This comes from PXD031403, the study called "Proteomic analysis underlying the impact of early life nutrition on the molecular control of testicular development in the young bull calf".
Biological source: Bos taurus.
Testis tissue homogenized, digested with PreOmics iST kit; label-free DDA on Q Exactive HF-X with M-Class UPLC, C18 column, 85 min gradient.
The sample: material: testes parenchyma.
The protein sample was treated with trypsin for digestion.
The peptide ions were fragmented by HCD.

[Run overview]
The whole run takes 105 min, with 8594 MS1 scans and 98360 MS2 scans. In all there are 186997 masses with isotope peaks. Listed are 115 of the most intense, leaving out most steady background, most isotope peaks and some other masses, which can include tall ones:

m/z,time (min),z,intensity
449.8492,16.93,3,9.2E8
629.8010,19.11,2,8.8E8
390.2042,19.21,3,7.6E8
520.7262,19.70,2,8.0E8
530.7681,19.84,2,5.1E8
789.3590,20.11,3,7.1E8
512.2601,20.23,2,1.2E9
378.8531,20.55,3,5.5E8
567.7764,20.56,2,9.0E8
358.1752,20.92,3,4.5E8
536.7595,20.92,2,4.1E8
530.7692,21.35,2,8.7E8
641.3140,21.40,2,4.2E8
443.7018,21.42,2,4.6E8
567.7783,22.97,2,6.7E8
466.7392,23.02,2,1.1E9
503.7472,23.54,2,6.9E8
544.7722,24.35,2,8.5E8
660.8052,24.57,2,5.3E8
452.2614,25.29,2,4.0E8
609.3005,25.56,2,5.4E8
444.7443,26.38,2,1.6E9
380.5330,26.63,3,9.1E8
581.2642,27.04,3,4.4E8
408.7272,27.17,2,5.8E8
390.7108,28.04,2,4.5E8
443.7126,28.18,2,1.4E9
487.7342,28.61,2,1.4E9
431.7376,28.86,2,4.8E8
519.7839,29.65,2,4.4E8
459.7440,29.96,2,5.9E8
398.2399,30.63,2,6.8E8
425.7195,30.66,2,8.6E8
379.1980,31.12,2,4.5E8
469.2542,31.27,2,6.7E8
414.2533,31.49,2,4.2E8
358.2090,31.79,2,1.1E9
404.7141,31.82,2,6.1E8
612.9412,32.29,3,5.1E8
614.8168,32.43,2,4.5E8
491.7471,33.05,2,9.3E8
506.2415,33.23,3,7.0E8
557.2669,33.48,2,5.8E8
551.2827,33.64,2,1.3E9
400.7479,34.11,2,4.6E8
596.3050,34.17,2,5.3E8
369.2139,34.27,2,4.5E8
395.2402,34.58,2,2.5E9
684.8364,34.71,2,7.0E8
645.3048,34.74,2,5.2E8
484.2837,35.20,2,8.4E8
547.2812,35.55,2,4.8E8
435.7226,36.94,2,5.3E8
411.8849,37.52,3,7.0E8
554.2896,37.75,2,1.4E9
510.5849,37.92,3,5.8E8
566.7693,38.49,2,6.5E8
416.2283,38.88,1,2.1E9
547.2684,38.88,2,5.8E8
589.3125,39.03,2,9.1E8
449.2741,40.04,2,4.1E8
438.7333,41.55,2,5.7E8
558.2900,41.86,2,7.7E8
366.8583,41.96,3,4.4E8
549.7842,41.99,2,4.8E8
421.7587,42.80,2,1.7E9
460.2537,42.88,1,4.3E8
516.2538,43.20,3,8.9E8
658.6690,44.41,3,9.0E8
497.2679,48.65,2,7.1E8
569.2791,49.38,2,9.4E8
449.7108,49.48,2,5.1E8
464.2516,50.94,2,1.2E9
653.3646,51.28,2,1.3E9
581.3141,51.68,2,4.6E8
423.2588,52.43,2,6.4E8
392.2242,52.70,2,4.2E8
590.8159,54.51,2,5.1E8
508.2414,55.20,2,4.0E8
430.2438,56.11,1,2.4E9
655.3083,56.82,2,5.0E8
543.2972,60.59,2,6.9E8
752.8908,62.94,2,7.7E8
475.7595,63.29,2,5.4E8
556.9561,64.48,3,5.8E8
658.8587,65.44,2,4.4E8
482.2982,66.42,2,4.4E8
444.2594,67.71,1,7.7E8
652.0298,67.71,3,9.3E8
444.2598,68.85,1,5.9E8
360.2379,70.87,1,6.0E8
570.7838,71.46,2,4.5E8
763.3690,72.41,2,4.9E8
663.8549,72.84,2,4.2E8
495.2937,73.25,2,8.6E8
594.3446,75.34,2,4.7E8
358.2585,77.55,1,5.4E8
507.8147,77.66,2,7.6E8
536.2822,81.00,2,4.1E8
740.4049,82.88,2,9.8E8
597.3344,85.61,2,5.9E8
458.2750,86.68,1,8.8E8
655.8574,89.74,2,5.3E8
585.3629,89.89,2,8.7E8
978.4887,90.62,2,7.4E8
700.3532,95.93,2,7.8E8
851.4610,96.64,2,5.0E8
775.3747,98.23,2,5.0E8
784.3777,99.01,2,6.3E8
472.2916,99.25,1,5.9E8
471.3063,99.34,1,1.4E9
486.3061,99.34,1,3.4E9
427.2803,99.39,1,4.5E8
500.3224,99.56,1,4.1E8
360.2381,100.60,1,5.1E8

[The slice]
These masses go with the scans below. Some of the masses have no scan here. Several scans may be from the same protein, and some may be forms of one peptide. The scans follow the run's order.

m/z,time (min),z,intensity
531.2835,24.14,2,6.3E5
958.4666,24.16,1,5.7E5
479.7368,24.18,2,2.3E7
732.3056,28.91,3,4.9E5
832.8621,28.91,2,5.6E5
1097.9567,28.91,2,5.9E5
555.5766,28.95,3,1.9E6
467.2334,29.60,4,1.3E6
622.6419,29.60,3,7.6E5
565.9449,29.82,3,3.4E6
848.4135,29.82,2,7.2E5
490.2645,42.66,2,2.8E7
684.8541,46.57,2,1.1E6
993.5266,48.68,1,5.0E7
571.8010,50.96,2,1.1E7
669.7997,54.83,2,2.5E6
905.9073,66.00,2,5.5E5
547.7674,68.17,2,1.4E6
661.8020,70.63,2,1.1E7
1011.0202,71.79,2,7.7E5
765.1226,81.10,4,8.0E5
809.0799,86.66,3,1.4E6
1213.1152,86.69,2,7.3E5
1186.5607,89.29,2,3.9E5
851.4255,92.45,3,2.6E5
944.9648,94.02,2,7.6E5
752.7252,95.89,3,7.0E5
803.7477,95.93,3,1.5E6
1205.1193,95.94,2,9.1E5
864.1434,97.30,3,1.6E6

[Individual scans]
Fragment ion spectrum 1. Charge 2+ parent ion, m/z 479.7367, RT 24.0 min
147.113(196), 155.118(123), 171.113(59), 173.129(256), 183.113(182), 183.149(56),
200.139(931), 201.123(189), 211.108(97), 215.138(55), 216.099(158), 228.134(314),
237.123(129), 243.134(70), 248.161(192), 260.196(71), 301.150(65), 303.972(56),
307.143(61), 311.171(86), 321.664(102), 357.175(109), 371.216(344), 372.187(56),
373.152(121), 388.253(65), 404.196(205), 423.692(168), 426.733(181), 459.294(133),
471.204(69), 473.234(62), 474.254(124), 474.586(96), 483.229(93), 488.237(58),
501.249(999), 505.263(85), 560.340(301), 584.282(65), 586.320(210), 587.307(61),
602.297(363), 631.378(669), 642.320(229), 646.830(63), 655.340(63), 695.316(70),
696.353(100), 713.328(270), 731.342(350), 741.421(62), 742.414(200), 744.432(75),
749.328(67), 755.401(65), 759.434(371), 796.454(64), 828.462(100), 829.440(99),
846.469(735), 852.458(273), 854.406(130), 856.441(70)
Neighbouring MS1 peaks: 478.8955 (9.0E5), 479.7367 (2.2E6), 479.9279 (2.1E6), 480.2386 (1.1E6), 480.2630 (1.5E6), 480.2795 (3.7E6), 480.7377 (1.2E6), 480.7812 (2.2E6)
Assigned peaks: y1 +K = 147.11; y2 +C(+57.02) = 307.14; y3 +P = 404.20; y4 +P = 501.25; y5 +T = 602.30; y6 +E = 731.34; b2 +NL = 228.13; b3 +E = 357.18; y5-H2O = 584.28; y6-H2O = 713.33; b2-NH3 = 211.11; a2 = 200.14
Likeliest peptide: NLETPPC(+57.02)K
Confidence: very strong, 99%
Protein: Adenylate kinase 2, mitochondrial (AK2, P08166)

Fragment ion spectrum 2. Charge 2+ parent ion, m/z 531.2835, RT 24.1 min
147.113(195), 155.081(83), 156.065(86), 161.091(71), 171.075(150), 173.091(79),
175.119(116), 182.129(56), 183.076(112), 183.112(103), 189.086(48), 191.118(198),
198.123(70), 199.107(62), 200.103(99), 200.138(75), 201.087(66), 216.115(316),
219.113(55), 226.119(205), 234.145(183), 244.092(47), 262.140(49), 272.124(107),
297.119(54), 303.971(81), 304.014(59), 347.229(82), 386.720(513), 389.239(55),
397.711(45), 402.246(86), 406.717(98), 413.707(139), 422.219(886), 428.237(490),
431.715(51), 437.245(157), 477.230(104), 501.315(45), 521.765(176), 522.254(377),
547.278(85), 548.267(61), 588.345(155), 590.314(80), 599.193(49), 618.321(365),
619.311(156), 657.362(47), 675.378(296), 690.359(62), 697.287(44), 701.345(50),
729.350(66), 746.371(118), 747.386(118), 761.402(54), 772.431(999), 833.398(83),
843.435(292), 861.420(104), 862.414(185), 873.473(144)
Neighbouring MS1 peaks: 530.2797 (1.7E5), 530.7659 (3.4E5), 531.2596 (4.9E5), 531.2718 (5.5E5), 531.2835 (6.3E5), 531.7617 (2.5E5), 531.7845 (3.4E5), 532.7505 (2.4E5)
Assigned peaks: y1 +R = 175.12; y3 +QV = 402.25; y4 +V = 501.32; y5 +S = 588.35; y6 +S = 675.38; y7 +P = 772.43; y7++ = 386.72; y8 +T = 873.47; y8++ = 437.25; b2 +TS = 189.09; y6-H2O = 657.36; y8-H2O++ = 428.24; b2-H2O = 171.08; b3-H2O = 272.12; a2 = 161.09; a3 = 262.14
Likeliest peptide: TSTPSSVQVR
Confidence: very strong, 99%
Protein: Apoptotic chromatin condensation inducer 1 (ACIN1, A0ABI0NNR2)

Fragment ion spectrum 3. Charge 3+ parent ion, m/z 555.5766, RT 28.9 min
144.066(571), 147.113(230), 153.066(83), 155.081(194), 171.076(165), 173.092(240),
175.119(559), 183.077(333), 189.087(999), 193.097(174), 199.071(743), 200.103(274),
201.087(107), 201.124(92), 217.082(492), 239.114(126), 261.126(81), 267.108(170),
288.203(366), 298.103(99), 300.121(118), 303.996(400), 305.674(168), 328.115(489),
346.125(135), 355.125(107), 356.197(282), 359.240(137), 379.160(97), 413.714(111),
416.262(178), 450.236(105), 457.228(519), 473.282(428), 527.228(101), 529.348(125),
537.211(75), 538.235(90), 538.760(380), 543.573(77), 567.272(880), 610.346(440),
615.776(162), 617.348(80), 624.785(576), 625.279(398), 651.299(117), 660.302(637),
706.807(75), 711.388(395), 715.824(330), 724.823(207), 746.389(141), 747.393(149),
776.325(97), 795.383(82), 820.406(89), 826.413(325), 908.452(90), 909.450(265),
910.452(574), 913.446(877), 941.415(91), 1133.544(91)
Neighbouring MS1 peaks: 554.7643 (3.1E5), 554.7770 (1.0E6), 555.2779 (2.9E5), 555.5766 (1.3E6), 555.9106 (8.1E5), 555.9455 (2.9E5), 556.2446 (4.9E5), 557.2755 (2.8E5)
Assigned peaks: y1 +R = 175.12; y2 +L = 288.20; y3 +A = 359.24; y4 +N = 473.28; y5 +H = 610.35; y5++ = 305.67; y6 +T = 711.39; y6++ = 356.20; y7 +D = 826.41; y7++ = 413.71; y8 +S = 913.45; y8++ = 457.23; y9++ +Y = 538.76; y10 +G = 1133.54; y10++ = 567.27; y11++ +D = 624.79; y12++ +A = 660.30; y13++ +E = 724.82; b2 +DT = 217.08; b3 +E = 346.13; y11-H2O++ = 615.78; y12-H2O++ = 651.30; y13-H2O++ = 715.82; b2-H2O = 199.07; b3-H2O = 328.12; a2 = 189.09; int(EA-CO) = 173.09; int(EA-H2O) = 183.08; int(EA) = 201.09; int(TH) = 239.11
Likeliest peptide: DTEADGYSDTHNALR
Confidence: very strong, 99%
Protein: Nucleoporin 210 (NUP210, F1MPW7)

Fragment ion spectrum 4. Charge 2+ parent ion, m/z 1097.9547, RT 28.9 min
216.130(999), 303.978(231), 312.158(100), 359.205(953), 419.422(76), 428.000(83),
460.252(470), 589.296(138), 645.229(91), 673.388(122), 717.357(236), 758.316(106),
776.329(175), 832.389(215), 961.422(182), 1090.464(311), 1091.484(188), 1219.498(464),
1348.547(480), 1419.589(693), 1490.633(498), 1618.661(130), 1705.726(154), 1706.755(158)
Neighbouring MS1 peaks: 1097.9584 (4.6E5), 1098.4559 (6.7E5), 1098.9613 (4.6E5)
Assigned peaks: y3 +PSR = 359.21; y4 +T = 460.25; y5 +E = 589.30; y6 +Q = 717.36; y7 +D = 832.39; y8 +E = 961.42; y9 +E = 1090.46; y10 +E = 1219.50; y11 +E = 1348.55; y12 +A = 1419.59; y13 +A = 1490.63; y14 +Q = 1618.66; y15 +S = 1705.73; b7 = 776.33; b3-H2O = 312.16; b7-H2O = 758.32
Likeliest peptide: LSEC(+57.02)SQAAEEEEDQETPSR
Confidence: very strong, 99%
Protein: Apoptotic chromatin condensation inducer 1 (ACIN1, A0ABI0NNR2)

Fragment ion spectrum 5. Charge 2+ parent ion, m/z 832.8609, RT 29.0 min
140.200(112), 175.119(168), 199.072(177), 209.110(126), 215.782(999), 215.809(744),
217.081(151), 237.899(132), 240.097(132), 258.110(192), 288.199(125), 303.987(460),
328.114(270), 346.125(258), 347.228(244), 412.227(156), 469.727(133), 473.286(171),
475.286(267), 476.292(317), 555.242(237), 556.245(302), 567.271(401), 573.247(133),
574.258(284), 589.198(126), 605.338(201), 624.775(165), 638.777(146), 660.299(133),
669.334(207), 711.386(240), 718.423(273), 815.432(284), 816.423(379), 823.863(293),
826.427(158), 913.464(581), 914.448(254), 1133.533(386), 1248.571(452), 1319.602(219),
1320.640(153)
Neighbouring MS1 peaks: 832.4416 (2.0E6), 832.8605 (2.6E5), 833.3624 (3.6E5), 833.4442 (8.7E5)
Same neutral mass as scan 3, in a different charge state and at about the same time. The peaks in common include scan 3's y4, y6, y7, y8, y10, y10++, y11++ and y12++.
Assigned peaks: y1 +R = 175.12; y2 +L = 288.20; y4 +NA = 473.29; y6 +TH = 711.39; y7 +D = 826.43; y8 +S = 913.46; y10 +GY = 1133.53; y10++ = 567.27; y11 +D = 1248.57; y11++ = 624.78; y12 +A = 1319.60; y12++ = 660.30; b2 +DT = 217.08; b3 +E = 346.13; b2-H2O = 199.07; b3-H2O = 328.11; precursor-H2O++ = 823.86
Likeliest peptide: DTEADGYSDTHNALR
Confidence: very strong, 99%
Protein: Nucleoporin 210 (NUP210, F1MPW7)

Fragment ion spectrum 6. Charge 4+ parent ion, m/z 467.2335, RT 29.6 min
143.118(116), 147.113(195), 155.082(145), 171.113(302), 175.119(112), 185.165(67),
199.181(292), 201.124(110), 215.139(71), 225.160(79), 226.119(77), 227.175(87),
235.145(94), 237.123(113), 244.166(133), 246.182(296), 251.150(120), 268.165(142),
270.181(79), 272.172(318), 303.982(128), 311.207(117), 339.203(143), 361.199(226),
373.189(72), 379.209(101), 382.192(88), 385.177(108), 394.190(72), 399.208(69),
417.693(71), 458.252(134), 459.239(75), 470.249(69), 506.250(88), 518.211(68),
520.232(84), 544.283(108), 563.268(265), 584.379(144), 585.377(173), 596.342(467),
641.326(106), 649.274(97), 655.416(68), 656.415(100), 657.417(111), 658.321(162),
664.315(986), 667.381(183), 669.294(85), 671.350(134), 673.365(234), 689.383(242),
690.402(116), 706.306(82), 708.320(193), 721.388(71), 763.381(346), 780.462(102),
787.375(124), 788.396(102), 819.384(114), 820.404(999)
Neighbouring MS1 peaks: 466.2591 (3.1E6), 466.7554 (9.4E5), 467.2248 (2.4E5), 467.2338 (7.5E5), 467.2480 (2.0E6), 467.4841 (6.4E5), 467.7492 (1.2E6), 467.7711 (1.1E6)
Assigned peaks: y1 +R = 175.12; y3 +HS = 399.21; y4 +A = 470.25; y6 +ST = 658.32; y7 +E = 787.38; y7++ = 394.19; b2 +LH = 251.15; b3 +Q = 379.21; y7-H2O++ = 385.18; y9-NH3++ = 506.25; y10-H2O++ = 563.27; b3-H2O = 361.20; b8-H2O = 820.40
Likeliest peptide: LHQISGSDQLESTAHSR
Confidence: strong, 90%
Protein: C-Jun-amino-terminal kinase-interacting protein 4 (SPAG9, A0A3Q1NAH5)
Likely co-fragmented peptide: GPLAPSPAPK, charge 2, m/z 467.77; its peaks: y1 = 147.11; b2 = 155.08; y2 = 244.17; b3 = 268.17; b4 = 339.20; y6 = 596.34; y7 = 667.38; y8 = 780.46

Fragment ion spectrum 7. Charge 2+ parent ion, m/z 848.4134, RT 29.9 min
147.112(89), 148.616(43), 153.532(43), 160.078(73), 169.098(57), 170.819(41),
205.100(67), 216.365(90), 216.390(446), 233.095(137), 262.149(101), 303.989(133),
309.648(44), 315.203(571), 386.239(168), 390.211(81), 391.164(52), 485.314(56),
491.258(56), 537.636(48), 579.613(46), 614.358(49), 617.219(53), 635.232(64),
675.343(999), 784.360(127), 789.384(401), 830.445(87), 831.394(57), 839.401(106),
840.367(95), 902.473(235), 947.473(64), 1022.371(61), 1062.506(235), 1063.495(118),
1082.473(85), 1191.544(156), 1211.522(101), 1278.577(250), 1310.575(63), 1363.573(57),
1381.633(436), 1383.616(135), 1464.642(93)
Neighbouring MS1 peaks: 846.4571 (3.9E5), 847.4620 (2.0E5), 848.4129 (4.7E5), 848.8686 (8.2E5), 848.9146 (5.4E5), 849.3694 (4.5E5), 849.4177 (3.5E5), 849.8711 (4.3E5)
Assigned peaks: y1 +K = 147.11; y3 +PA = 315.20; y4 +A = 386.24; y5 +V = 485.31; y6 +E = 614.36; b10 = 1082.47; b11 +E = 1211.52; b12 +V = 1310.58; b13 +A = 1381.63; y15-NH3++ = 789.38; precursor-H2O++ = 839.40
Likeliest peptide: TASFSESRTDEVAPAK
Confidence: strong, 90%
Protein: ATP-citrate synthase (ACLY, Q32PF2)
Likely co-fragmented peptide: MTGESEC(+57.02)LNPSTQSR, charge 2, m/z 848.87; its peaks: b2 = 233.10; y2 = 262.15; y3 = 390.21; y4 = 491.26; b6 = 635.23; y6 = 675.34; y8 = 902.47; y9 = 1062.51; y10 = 1191.54; y11 = 1278.58; y13 = 1464.64

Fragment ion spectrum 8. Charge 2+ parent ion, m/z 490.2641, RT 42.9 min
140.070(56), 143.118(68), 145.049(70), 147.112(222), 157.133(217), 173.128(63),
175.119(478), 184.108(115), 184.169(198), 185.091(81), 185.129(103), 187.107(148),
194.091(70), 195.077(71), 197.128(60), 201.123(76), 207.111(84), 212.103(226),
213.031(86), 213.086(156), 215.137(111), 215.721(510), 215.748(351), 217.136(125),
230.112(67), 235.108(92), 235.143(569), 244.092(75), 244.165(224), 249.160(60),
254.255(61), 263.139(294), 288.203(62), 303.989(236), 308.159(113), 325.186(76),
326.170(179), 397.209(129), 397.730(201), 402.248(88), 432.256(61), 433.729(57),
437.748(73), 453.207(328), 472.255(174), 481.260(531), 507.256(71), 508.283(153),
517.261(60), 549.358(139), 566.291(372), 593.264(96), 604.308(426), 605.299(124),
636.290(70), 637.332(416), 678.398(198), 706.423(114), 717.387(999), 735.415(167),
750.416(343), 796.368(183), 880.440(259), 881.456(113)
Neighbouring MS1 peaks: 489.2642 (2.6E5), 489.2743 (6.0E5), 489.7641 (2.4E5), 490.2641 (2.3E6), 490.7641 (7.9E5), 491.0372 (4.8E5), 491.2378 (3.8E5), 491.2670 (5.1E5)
Assigned peaks: y1 +R = 175.12; y2 +I = 288.20; y3 +N = 402.25; y5 +SD = 604.31; y6 +L = 717.39; b2 +VY = 263.14; a2 = 235.14; precursor-H2O++ = 481.26
Likeliest peptide: VYLSDNIR
Confidence: strong, 90%
Protein: Nucleoporin 210 (NUP210, F1MPW7)
Likely co-fragmented peptide: QTLAIYDR, charge 2, m/z 490.26; its peaks: b2 = 230.11; y3 = 453.21; y4 = 566.29; y5 = 637.33; y6 = 750.42

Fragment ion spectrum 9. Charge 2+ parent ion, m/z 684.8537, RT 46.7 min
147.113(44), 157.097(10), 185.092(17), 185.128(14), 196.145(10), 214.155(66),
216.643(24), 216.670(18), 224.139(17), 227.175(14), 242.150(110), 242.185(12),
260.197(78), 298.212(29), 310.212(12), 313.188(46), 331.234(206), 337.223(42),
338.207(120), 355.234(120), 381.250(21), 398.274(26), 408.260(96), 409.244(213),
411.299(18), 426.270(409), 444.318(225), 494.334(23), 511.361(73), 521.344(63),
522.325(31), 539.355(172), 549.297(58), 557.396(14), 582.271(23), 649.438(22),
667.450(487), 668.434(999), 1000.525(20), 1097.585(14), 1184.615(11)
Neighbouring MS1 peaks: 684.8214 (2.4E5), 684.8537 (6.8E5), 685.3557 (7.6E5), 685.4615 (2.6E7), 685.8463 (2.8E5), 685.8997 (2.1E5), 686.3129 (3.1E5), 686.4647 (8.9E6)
Assigned peaks: y1 +K = 147.11; y9 = 1000.53; y10 +P = 1097.59; y10++ = 549.30; y11 +S = 1184.62; b2 +SP = 185.09; a2 = 157.10
Likeliest peptide: SPSPPQLTEDVAK
Confidence: strong, 90%
Protein: Apoptotic chromatin condensation inducer 1 (ACIN1, A0ABI0NNR2)

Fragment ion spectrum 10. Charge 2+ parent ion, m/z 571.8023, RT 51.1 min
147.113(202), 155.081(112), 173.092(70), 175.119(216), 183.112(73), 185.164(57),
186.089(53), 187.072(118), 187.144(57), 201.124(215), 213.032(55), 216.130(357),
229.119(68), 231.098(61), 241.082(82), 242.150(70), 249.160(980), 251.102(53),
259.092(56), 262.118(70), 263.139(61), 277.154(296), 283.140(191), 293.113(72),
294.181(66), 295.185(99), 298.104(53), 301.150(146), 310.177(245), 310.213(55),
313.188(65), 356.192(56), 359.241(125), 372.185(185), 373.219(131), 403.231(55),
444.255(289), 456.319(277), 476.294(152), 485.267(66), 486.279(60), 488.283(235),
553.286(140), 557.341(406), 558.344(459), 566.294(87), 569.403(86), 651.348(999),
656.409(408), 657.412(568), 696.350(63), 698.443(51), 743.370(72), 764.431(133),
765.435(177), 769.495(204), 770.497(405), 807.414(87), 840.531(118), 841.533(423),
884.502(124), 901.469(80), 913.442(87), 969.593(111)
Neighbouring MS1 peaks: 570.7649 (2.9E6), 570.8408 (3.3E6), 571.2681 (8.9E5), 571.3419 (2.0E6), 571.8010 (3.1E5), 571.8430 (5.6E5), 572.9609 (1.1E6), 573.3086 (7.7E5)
Assigned peaks: y1 +K = 147.11; y4 +PIV = 456.32; y5 +I = 569.40; y6 +E = 698.44; y8 +GE = 884.50; b2 +EE = 259.09; b2-H2O = 241.08; b3-H2O = 298.10; a2 = 231.10
Likeliest peptide: EEGEEIPIVK
Confidence: strong, 90%
Protein: Apoptotic chromatin condensation inducer 1 (ACIN1, A0ABI0NNR2)
Likely co-fragmented peptide: ATQALVLAPTR, charge 2, m/z 570.84; its peaks: b2 = 173.09; y1 = 175.12; b3 = 301.15; b4 = 372.19; y3 = 373.22; y4 = 444.26; y5 = 557.34; y6 = 656.41; y7 = 769.50; y8 = 840.53

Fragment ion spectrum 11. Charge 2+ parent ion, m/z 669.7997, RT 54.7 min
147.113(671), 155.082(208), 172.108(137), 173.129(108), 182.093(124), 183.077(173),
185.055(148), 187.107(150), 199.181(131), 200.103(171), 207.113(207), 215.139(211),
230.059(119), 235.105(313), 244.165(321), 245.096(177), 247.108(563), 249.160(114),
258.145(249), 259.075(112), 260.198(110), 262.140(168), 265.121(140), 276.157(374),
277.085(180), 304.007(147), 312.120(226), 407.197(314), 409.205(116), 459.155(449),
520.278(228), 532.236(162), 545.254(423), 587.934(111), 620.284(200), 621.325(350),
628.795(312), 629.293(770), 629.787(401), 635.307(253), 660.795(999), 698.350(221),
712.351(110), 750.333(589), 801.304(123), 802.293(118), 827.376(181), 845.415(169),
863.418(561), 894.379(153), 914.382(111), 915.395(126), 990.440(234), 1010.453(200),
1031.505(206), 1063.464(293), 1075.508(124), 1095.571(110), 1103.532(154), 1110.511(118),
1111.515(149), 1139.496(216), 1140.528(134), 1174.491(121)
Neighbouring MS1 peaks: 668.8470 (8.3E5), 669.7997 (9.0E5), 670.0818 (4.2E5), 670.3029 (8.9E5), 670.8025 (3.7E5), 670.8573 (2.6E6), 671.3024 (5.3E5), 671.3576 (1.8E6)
Assigned peaks: y1 +K = 147.11; y2 +E = 276.16; y3 +M = 407.20; y4 +L = 520.28; y5 +D = 635.31; y6 +D = 750.33; y7 +L = 863.42; y8 +M(+15.99) = 1010.45; y9 +E = 1139.50; b2 +QA = 200.10; y2-H2O = 258.15; y7-H2O = 845.42; b2-H2O = 182.09; b2-NH3 = 183.08; b3-NH3 = 312.12; b4-NH3 = 459.16; b7-H2O = 801.30; b7-NH3 = 802.29; a2 = 172.11; precursor-H2O++ = 660.80; int(EM(+15.99)-H2O) = 259.08; int(EM(+15.99)) = 277.09
Likeliest peptide: QAEM(+15.99)LDDLMEK
Confidence: very strong, 99%
Protein: Adenylate kinase 2, mitochondrial (AK2, P08166)

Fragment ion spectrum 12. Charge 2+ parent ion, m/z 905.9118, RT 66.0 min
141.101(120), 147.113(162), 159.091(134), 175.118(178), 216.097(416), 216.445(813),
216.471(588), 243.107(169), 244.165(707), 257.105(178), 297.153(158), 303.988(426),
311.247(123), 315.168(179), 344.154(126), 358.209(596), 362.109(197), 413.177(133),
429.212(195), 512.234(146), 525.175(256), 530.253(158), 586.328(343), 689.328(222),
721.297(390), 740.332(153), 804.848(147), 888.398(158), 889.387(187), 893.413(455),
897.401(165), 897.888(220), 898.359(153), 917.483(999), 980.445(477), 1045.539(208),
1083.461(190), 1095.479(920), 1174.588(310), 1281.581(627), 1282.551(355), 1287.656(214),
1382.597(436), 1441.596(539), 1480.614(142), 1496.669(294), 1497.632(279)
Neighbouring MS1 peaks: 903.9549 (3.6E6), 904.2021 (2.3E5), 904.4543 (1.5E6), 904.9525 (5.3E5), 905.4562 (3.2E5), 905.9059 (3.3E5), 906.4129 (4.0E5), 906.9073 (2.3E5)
Assigned peaks: y1 +K = 147.11; y2 +P = 244.17; y6 = 689.33; y8 +GF = 893.41; y9 +S = 980.45; y10 +D = 1095.48; y11 +W = 1281.58; y12 +T = 1382.60; y13 +N = 1496.67; b3 +VSQ = 315.17; b4 +N = 429.21; b5 +T = 530.25; b3-H2O = 297.15; precursor-NH3++ = 897.40; int(QNT) = 344.15; immonium W = 159.09
Likeliest peptide: VSQNTWDSGFC(+57.02)AVN(+0.98)PK
Confidence: very weak, 25%
Protein: Coronin-1A (CORO1A, Q92176), if the peptide is right

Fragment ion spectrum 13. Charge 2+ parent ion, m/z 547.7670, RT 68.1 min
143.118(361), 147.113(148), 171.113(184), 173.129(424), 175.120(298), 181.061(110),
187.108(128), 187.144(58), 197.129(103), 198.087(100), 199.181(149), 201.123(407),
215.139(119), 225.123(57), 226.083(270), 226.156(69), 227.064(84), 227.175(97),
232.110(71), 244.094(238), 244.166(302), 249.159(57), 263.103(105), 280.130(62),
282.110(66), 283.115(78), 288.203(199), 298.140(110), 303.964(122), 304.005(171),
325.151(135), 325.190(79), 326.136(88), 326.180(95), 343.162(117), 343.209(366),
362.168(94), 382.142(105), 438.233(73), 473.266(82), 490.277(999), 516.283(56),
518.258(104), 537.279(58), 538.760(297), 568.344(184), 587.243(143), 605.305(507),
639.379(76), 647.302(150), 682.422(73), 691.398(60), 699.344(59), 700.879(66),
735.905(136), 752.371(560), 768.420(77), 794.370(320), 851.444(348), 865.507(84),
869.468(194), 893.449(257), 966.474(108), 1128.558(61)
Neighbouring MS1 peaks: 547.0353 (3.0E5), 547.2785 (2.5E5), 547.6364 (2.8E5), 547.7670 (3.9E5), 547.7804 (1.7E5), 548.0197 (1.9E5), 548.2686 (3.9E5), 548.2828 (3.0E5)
Assigned peaks: y1 +R = 175.12; y3 +PA = 343.21; y4 +F = 490.28; y5 +D = 605.31; y6 +F = 752.37; y7 +V = 851.44; y8 +D = 966.47; b2 +QD = 244.09; b3 +V = 343.16; y3-NH3 = 326.18; b2-H2O = 226.08; b2-NH3 = 227.06; b3-H2O = 325.15; b3-NH3 = 326.14; b5-H2O = 587.24; precursor-H2O++ = 538.76; int(FD) = 263.10
Likeliest peptide: QDVFDFPAR
Confidence: very strong, 99%
Protein: Nucleoporin 210 (NUP210, F1MPW7)

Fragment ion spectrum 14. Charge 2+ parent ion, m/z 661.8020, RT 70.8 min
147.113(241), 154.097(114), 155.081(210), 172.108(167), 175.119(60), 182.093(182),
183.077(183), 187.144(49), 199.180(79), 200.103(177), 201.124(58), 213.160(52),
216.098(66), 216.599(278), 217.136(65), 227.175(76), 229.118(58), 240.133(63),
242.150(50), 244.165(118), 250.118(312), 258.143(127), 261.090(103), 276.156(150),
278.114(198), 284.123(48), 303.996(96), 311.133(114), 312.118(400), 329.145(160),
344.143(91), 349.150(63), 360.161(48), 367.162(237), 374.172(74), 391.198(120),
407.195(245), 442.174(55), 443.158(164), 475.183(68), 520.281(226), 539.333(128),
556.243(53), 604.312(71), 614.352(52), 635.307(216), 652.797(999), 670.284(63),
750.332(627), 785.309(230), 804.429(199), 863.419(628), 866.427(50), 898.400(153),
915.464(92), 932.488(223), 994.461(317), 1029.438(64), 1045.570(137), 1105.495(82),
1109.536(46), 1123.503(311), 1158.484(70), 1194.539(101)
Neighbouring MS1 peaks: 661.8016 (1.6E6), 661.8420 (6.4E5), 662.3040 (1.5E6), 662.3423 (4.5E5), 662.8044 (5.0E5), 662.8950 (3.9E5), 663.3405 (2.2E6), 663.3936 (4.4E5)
Against scan 11, the neutral mass is about 16.00 Da lighter. Shared peaks include scan 11's b2, y1, y2, y3, y4, y5, y6 and y7. Shifted by that mass: scan 11's y8 to 994.46, y9 to 1123.50.
Assigned peaks: y1 +K = 147.11; y2 +E = 276.16; y3 +M = 407.20; y4 +L = 520.28; y5 +D = 635.31; y6 +D = 750.33; y7 +L = 863.42; y8 +M = 994.46; y9 +E = 1123.50; y10 +A = 1194.54; b2 +QA = 200.10; b3 +E = 329.15; y2-H2O = 258.14; y6-NH3++ = 367.16; y9-H2O = 1105.50; b2-H2O = 182.09; b2-NH3 = 183.08; b3-H2O = 311.13; b3-NH3 = 312.12; b4-H2O = 442.17; b4-NH3 = 443.16; b5-NH3 = 556.24; b6-H2O = 670.28; b7-H2O = 785.31; b8-H2O = 898.40; b9-H2O = 1029.44; b10-H2O = 1158.48; a2 = 172.11; precursor-H2O++ = 652.80; int(LD-CO) = 201.12; int(LD) = 229.12; int(EM) = 261.09; int(LDD) = 344.14; int(MLD) = 360.16; int(EML) = 374.17; int(MLDD) = 475.18
Likeliest peptide: QAEMLDDLMEK
Confidence: very strong, 99%
Protein: Adenylate kinase 2, mitochondrial (AK2, P08166)

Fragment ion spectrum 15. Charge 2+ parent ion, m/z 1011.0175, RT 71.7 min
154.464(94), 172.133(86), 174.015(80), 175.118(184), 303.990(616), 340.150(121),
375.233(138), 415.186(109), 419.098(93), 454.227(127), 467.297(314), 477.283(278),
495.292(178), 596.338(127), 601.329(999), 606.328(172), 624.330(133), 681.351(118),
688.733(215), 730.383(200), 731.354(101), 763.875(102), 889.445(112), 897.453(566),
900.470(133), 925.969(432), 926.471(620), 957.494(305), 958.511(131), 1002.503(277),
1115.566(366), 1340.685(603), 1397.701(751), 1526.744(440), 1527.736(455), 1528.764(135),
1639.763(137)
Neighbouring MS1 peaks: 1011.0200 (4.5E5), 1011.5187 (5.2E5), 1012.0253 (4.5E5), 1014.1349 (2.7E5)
Assigned peaks: y1 +R = 175.12; y3 +LS = 375.23; y5 +PE = 601.33; y6 +E = 730.38; y8 +GL = 900.47; y9 +G = 957.49; y11 +GT = 1115.57; y13 +PQ = 1340.69; y14 +G = 1397.70; y15 +E = 1526.74; y15++ = 763.88; y18++ +PGI = 897.45; y19++ +G = 925.97; b6 = 495.29; b7 +E = 624.33; b8 +G = 681.35; b6-H2O = 477.28; b7-H2O = 606.33; b10-NH3 = 889.45; a6 = 467.30; a7 = 596.34; precursor-NH3++ = 1002.50; int(PGIEG) = 454.23; y19++ isotope = 926.47; y15 isotope = 1527.74
Likeliest peptide: GLGPGIEGPQGTGGLEPELSR
Confidence: very strong, 99%
Protein: E3 ubiquitin-protein ligase RNF31 (RNF31, E1BMK3)

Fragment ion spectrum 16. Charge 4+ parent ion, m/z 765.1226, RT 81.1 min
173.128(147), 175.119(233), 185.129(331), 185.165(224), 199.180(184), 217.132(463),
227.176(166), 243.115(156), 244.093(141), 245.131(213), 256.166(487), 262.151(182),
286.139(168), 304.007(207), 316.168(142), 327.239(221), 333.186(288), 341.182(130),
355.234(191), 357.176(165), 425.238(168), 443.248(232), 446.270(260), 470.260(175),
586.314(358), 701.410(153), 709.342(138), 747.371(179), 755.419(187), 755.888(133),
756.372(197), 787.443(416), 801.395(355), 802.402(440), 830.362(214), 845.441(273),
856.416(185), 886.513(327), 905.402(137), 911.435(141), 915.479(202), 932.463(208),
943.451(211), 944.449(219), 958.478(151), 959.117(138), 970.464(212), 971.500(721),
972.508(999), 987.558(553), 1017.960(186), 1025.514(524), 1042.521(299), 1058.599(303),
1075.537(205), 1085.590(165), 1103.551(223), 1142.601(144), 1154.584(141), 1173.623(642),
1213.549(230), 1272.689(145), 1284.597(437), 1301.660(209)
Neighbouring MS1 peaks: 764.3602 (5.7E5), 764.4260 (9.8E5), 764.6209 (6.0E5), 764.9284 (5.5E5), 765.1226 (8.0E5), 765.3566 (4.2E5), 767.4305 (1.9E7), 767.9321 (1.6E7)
Assigned peaks: y8 = 958.48; y16++ = 932.46; y18++ +SV = 1025.51; y20++ +GV = 1103.55; b23++ = 1154.58; b28+++ = 970.46
Likeliest peptide: GVMTTGSDTGVSVIQAHDVQNPLHFGEMK at M+2
Confidence: weak, 45%
Other possibilities: DLQSEFGIARGPHPGGFRPSTWSQDASR at M+1 [very weak, 5%]
Protein: Nucleoporin 210 (NUP210, F1MPW7), if the peptide is right

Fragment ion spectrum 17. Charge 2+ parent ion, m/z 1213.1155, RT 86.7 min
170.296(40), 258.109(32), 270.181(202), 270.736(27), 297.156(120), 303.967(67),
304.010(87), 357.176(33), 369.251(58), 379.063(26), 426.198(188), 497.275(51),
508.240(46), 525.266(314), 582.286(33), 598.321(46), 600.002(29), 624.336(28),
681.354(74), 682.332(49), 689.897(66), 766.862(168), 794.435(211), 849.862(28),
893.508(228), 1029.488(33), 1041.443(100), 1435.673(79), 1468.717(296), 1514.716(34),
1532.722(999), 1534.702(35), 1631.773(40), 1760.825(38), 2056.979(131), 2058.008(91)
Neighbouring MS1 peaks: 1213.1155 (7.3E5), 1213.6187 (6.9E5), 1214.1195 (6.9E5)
Assigned peaks: y5 = 682.33; y8 +PM(+15.99)D = 1041.44; y12 = 1435.67; y13 +P = 1532.72; y13++ = 766.86; y14 +V = 1631.77; y15 +E = 1760.83; y18 +PAQ = 2056.98; b3 +GVI = 270.18; b4 +V = 369.25; b8 = 794.44; b9 +V = 893.51; y13-CH4SO = 1468.72; y13-H2O = 1514.72; int(QE) = 258.11; int(PAQ) = 297.16; int(QEV) = 357.18; int(PAQE) = 426.20; int(PAQEV) = 525.27
Likeliest peptide: GVIVPAQEVPPPTVPM(+15.99)DYSWAR
Confidence: strong, 90%
Protein: ATP-citrate synthase (ACLY, Q32PF2)

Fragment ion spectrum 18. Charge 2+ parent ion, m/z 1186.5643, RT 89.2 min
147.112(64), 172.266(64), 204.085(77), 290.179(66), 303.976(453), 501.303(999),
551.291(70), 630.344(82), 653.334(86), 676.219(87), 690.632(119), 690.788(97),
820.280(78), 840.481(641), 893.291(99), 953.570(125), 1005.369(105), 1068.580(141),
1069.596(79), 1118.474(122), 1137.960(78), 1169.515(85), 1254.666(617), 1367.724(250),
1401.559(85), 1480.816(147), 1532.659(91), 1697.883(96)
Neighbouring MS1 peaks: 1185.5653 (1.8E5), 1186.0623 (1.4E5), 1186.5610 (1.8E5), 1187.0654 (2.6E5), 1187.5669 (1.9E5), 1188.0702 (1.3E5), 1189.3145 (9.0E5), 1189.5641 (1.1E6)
Assigned peaks: y1 +K = 147.11; y5 = 501.30; y6 +E = 630.34; y8 +PL = 840.48; y9 +L = 953.57; y10 +D = 1068.58; y12 +GE = 1254.67; y13 +L = 1367.72; y14 +L = 1480.82; b7 = 676.22; b10 +SEL = 1005.37; b11 +L = 1118.47; b15 = 1532.66; b14-H2O = 1401.56
Likeliest peptide: MGDEGGESELLGEDLPLEPSVAK
Confidence: strong, 90%
Protein: C-Jun-amino-terminal kinase-interacting protein 4 (SPAG9, A0A3Q1NAH5)

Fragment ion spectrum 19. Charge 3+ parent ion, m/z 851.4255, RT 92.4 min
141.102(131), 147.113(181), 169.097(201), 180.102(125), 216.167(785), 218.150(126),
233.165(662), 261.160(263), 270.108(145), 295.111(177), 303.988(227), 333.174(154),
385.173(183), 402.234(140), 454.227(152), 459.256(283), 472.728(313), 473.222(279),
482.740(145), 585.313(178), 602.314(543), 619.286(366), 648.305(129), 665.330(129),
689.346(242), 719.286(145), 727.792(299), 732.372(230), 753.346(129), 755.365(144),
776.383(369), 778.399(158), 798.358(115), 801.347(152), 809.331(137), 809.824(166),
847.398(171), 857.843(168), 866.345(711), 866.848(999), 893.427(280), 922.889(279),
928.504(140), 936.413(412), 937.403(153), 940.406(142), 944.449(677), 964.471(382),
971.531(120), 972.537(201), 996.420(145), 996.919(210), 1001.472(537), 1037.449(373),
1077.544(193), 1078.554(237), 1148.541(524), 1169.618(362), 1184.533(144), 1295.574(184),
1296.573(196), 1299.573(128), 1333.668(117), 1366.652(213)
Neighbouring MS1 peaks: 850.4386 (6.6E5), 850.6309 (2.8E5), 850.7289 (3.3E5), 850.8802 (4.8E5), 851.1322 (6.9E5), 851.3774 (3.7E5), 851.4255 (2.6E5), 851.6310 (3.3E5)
Assigned peaks: y1 +K = 147.11; y2 +A = 218.15; y12 = 1169.62; b6 = 585.31
Likeliest peptide: AVESVVTSPWYYPATDLAQSPAAK at M+1
Confidence: very weak, 25%
Other possibilities: IRELEGHISDLQEDLDSERAAR [very weak, 15%]; AVESVVTSPWYYPATDLAQ(+0.98)SPAAK [very weak, 15%]
Protein: Gem-associated protein 8 (GEMIN8, Q1LZ79), if the peptide is right

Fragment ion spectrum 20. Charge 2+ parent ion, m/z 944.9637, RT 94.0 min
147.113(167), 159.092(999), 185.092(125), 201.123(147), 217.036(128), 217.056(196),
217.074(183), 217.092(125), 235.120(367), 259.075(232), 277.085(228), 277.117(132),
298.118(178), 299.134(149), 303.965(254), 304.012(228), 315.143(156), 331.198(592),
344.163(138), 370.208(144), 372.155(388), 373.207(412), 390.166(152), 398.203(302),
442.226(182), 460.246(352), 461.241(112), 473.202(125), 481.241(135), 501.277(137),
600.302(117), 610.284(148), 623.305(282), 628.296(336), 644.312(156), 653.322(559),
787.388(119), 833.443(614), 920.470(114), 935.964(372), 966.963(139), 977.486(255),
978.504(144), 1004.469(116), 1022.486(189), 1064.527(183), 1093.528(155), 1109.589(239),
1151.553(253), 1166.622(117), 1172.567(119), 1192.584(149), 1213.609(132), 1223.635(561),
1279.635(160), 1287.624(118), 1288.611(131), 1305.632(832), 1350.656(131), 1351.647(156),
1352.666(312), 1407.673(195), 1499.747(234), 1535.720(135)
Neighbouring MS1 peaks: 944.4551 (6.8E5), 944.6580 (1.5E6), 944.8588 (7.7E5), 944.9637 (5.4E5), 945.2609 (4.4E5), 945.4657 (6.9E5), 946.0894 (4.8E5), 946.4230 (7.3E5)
Assigned peaks: y1 +K = 147.11; y3 +PS = 331.20; y4 +E = 460.25; y10 = 1109.59; y11 +G = 1166.62; y12 +G = 1223.64; y13 +E = 1352.67; y14 +F = 1499.75; b2 +EM(+15.99) = 277.09; b3 +L = 390.17; y4-H2O = 442.23; b2-H2O = 259.08; b3-H2O = 372.16; precursor-H2O++ = 935.96; immonium W = 159.09
Likeliest peptide: EM(+15.99)LFEGGPGPWVLEPSK
Confidence: very strong, 99%
Protein: Nucleoporin 210 (NUP210, F1MPW7)

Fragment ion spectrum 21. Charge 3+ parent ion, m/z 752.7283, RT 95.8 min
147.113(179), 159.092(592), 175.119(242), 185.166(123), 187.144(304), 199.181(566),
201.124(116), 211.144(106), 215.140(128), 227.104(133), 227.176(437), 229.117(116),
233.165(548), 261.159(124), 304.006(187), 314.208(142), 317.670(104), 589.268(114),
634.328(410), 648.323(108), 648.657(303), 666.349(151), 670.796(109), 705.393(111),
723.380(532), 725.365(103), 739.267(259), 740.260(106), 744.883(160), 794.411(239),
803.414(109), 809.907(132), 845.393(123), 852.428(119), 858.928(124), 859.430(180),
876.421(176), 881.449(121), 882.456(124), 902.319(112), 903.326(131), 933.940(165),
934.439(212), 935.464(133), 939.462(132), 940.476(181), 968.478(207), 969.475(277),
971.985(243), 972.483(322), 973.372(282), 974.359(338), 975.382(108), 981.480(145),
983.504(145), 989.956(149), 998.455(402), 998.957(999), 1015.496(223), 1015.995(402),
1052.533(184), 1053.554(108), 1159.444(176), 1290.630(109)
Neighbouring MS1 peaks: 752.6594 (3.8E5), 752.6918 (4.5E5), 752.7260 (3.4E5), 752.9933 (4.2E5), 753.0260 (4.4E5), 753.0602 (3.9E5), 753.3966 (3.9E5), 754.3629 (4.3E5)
Assigned peaks: y1 +K = 147.11; y6 = 705.39; y8 +M(+15.99)S = 939.46; y9 +L = 1052.53; y13++ = 744.88; y15++ +VE = 858.93; y17++ +PE = 971.99; y17+++ = 648.32; y18++ +S = 1015.50; b2 +LL = 227.18; b3 +S = 314.21; b9 = 968.48; y18-CH4SO++ = 983.50; a2 = 199.18; y15++ isotope = 859.43; y17++ isotope = 972.48; y18++ isotope = 1016.00
Likeliest peptide: LLSPEVEAEHVLM(+15.99)SPNSFIK
Confidence: strong, 90%
Protein: Nucleoporin 210 (NUP210, F1MPW7)

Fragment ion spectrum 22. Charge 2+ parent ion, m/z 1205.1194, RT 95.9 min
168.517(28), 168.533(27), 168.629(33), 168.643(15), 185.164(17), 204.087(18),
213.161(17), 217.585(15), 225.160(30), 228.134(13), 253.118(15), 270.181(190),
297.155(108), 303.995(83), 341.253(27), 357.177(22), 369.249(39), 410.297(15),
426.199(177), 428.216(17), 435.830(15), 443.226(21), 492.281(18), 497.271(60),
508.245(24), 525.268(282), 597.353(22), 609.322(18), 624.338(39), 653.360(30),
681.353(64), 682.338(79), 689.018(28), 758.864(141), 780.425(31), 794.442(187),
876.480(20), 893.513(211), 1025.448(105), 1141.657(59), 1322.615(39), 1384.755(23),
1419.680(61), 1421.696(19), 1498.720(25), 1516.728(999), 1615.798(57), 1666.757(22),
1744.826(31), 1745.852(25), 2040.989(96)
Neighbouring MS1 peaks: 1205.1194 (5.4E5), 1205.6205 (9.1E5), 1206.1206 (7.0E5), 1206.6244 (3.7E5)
Relative to scan 17, the neutral mass is about 15.99 Da lighter. The peaks in common include that scan's b3, b4, b8, b9 and y5. Shifted by that mass, divided by the ion's charge: that scan's y8 to 1025.45, y12 to 1419.68, y13 to 1516.73, y13++ to 758.86, y14 to 1615.80.
Assigned peaks: y5 = 682.34; y8 +PMD = 1025.45; y11 +PTV = 1322.62; y12 +P = 1419.68; y13 +P = 1516.73; y13++ = 758.86; y14 +V = 1615.80; y15 +E = 1744.83; y18 +PAQ = 2040.99; b3 +GVI = 270.18; b4 +V = 369.25; b8 = 794.44; b9 +V = 893.51; y13-H2O = 1498.72; b9-NH3 = 876.48; a4 = 341.25; int(VI-CO) = 185.16; int(VI) = 213.16; int(PAQ) = 297.16; int(QEV) = 357.18; int(PAQE) = 426.20; int(AQEV) = 428.22; int(PPPTV) = 492.28; int(PAQEV) = 525.27
Likeliest peptide: GVIVPAQEVPPPTVPMDYSWAR
Confidence: strong, 90%
Protein: ATP-citrate synthase (ACLY, Q32PF2)

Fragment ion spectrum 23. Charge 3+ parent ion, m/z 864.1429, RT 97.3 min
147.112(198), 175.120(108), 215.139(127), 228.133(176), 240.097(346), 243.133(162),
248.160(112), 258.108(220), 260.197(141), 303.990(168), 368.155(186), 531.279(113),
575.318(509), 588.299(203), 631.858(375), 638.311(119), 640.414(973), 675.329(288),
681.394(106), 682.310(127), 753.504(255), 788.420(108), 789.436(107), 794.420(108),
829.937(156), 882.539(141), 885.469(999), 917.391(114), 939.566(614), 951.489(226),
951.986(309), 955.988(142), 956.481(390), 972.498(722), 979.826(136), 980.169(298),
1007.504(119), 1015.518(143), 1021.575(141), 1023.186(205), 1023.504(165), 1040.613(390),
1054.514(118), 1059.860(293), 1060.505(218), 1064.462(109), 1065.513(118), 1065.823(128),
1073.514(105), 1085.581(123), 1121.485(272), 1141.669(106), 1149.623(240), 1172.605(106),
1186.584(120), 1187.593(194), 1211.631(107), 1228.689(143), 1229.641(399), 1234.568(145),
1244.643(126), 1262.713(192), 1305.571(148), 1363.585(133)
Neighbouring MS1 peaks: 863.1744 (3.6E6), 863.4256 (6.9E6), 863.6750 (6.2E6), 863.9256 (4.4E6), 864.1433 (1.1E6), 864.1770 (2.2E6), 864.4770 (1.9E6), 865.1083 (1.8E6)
Assigned peaks: y1 +K = 147.11; y2 +T = 248.16; y5 +PAD = 531.28; y6 +G = 588.30; y7 +S = 675.33; y8 +L = 788.42; y9 +P = 885.47; y10 +S = 972.50; y11 +L = 1085.58; y12 +S = 1172.61; y13 +G = 1229.64; b2 +EL = 243.13; b9 = 1021.58; b10 +Q = 1149.62; b10++ = 575.32; b11 +L = 1262.71; b11++ = 631.86; b12++ +V = 681.39; y13-H2O = 1211.63; a2 = 215.14
Likeliest peptide: ELLLSQHTVQLVGSLSPLSGPADTK
Confidence: very strong, 98%
Protein: Apoptotic chromatin condensation inducer 1 (ACIN1, A0ABI0NNR2)
Likely co-fragmented peptide: TFSHELSDFGLESTTGEIPVVAVR, charge 3, m/z 864.44; its peaks: y1 = 175.12; y6 = 640.41; y8 = 882.54; y9 = 939.57; y10 = 1040.61; b9 = 1064.46; b10 = 1121.49; y12 = 1228.69; b11 = 1234.57

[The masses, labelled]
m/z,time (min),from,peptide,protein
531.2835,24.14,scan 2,TSTPSSVQVR,ACIN1
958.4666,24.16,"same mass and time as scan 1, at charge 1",NLETPPC(+57.02)K,AK2
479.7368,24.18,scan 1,NLETPPC(+57.02)K,AK2
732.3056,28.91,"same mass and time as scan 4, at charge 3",LSEC(+57.02)SQAAEEEEDQETPSR,ACIN1
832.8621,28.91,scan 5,DTEADGYSDTHNALR,NUP210
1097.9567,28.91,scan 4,LSEC(+57.02)SQAAEEEEDQETPSR,ACIN1
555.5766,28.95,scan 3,DTEADGYSDTHNALR,NUP210
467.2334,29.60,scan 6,LHQISGSDQLESTAHSR,SPAG9
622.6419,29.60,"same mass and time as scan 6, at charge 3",LHQISGSDQLESTAHSR,SPAG9
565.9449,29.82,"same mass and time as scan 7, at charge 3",TASFSESRTDEVAPAK,ACLY
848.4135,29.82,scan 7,TASFSESRTDEVAPAK,ACLY
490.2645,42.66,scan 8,VYLSDNIR,NUP210
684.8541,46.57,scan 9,SPSPPQLTEDVAK,ACIN1
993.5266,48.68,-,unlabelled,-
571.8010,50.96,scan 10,EEGEEIPIVK,ACIN1
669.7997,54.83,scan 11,QAEM(+15.99)LDDLMEK,AK2
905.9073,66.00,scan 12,VSQNTWDSGFC(+57.02)AVN(+0.98)PK (only a guess),"CORO1A, if the peptide is right"
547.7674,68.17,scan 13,QDVFDFPAR,NUP210
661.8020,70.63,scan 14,QAEMLDDLMEK,AK2
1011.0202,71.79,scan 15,GLGPGIEGPQGTGGLEPELSR,RNF31
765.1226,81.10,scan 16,GVMTTGSDTGVSVIQAHDVQNPLHFGEMK at M+2 (only a guess),"NUP210, if the peptide is right"
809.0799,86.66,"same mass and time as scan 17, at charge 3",GVIVPAQEVPPPTVPM(+15.99)DYSWAR,ACLY
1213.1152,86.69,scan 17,GVIVPAQEVPPPTVPM(+15.99)DYSWAR,ACLY
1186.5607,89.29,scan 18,MGDEGGESELLGEDLPLEPSVAK,SPAG9
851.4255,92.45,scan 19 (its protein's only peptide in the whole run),AVESVVTSPWYYPATDLAQSPAAK at M+1 (only a guess),"GEMIN8, if the peptide is right (rests on one peptide)"
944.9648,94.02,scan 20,EM(+15.99)LFEGGPGPWVLEPSK,NUP210
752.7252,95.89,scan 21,LLSPEVEAEHVLM(+15.99)SPNSFIK,NUP210
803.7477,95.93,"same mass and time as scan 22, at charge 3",GVIVPAQEVPPPTVPMDYSWAR,ACLY
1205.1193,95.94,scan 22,GVIVPAQEVPPPTVPMDYSWAR,ACLY
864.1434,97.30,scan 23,ELLLSQHTVQLVGSLSPLSGPADTK,ACIN1

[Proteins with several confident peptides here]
- Scans 1, 11 and 14: 2 peptides of Adenylate kinase 2, mitochondrial (AK2, P08166). These scans cover residues 88-95 and 109-119 of its 241 residues.
- Scans 2, 4, 9, 10 and 23: 5 peptides of Apoptotic chromatin condensation inducer 1 (ACIN1, A0ABI0NNR2). These scans cover residues 239-257, 306-315, 385-397, 462-486 and 691-700 of its 1334 residues.
- Scans 3, 5, 8, 13, 20 and 21: 5 peptides of Nucleoporin 210 (NUP210, F1MPW7). These scans cover residues 166-180, 382-389, 663-679, 1290-1309 and 1619-1627 of its 1889 residues. Scan 16 may belong here too.
- Scans 6 and 18: 2 peptides of C-Jun-amino-terminal kinase-interacting protein 4 (SPAG9, A0A3Q1NAH5). These scans cover residues 179-195 and 1282-1304 of its 1320 residues.
- Scans 7, 17 and 22: 2 peptides of ATP-citrate synthase (ACLY, Q32PF2). These scans cover residues 453-468 and 798-819 of its 1091 residues.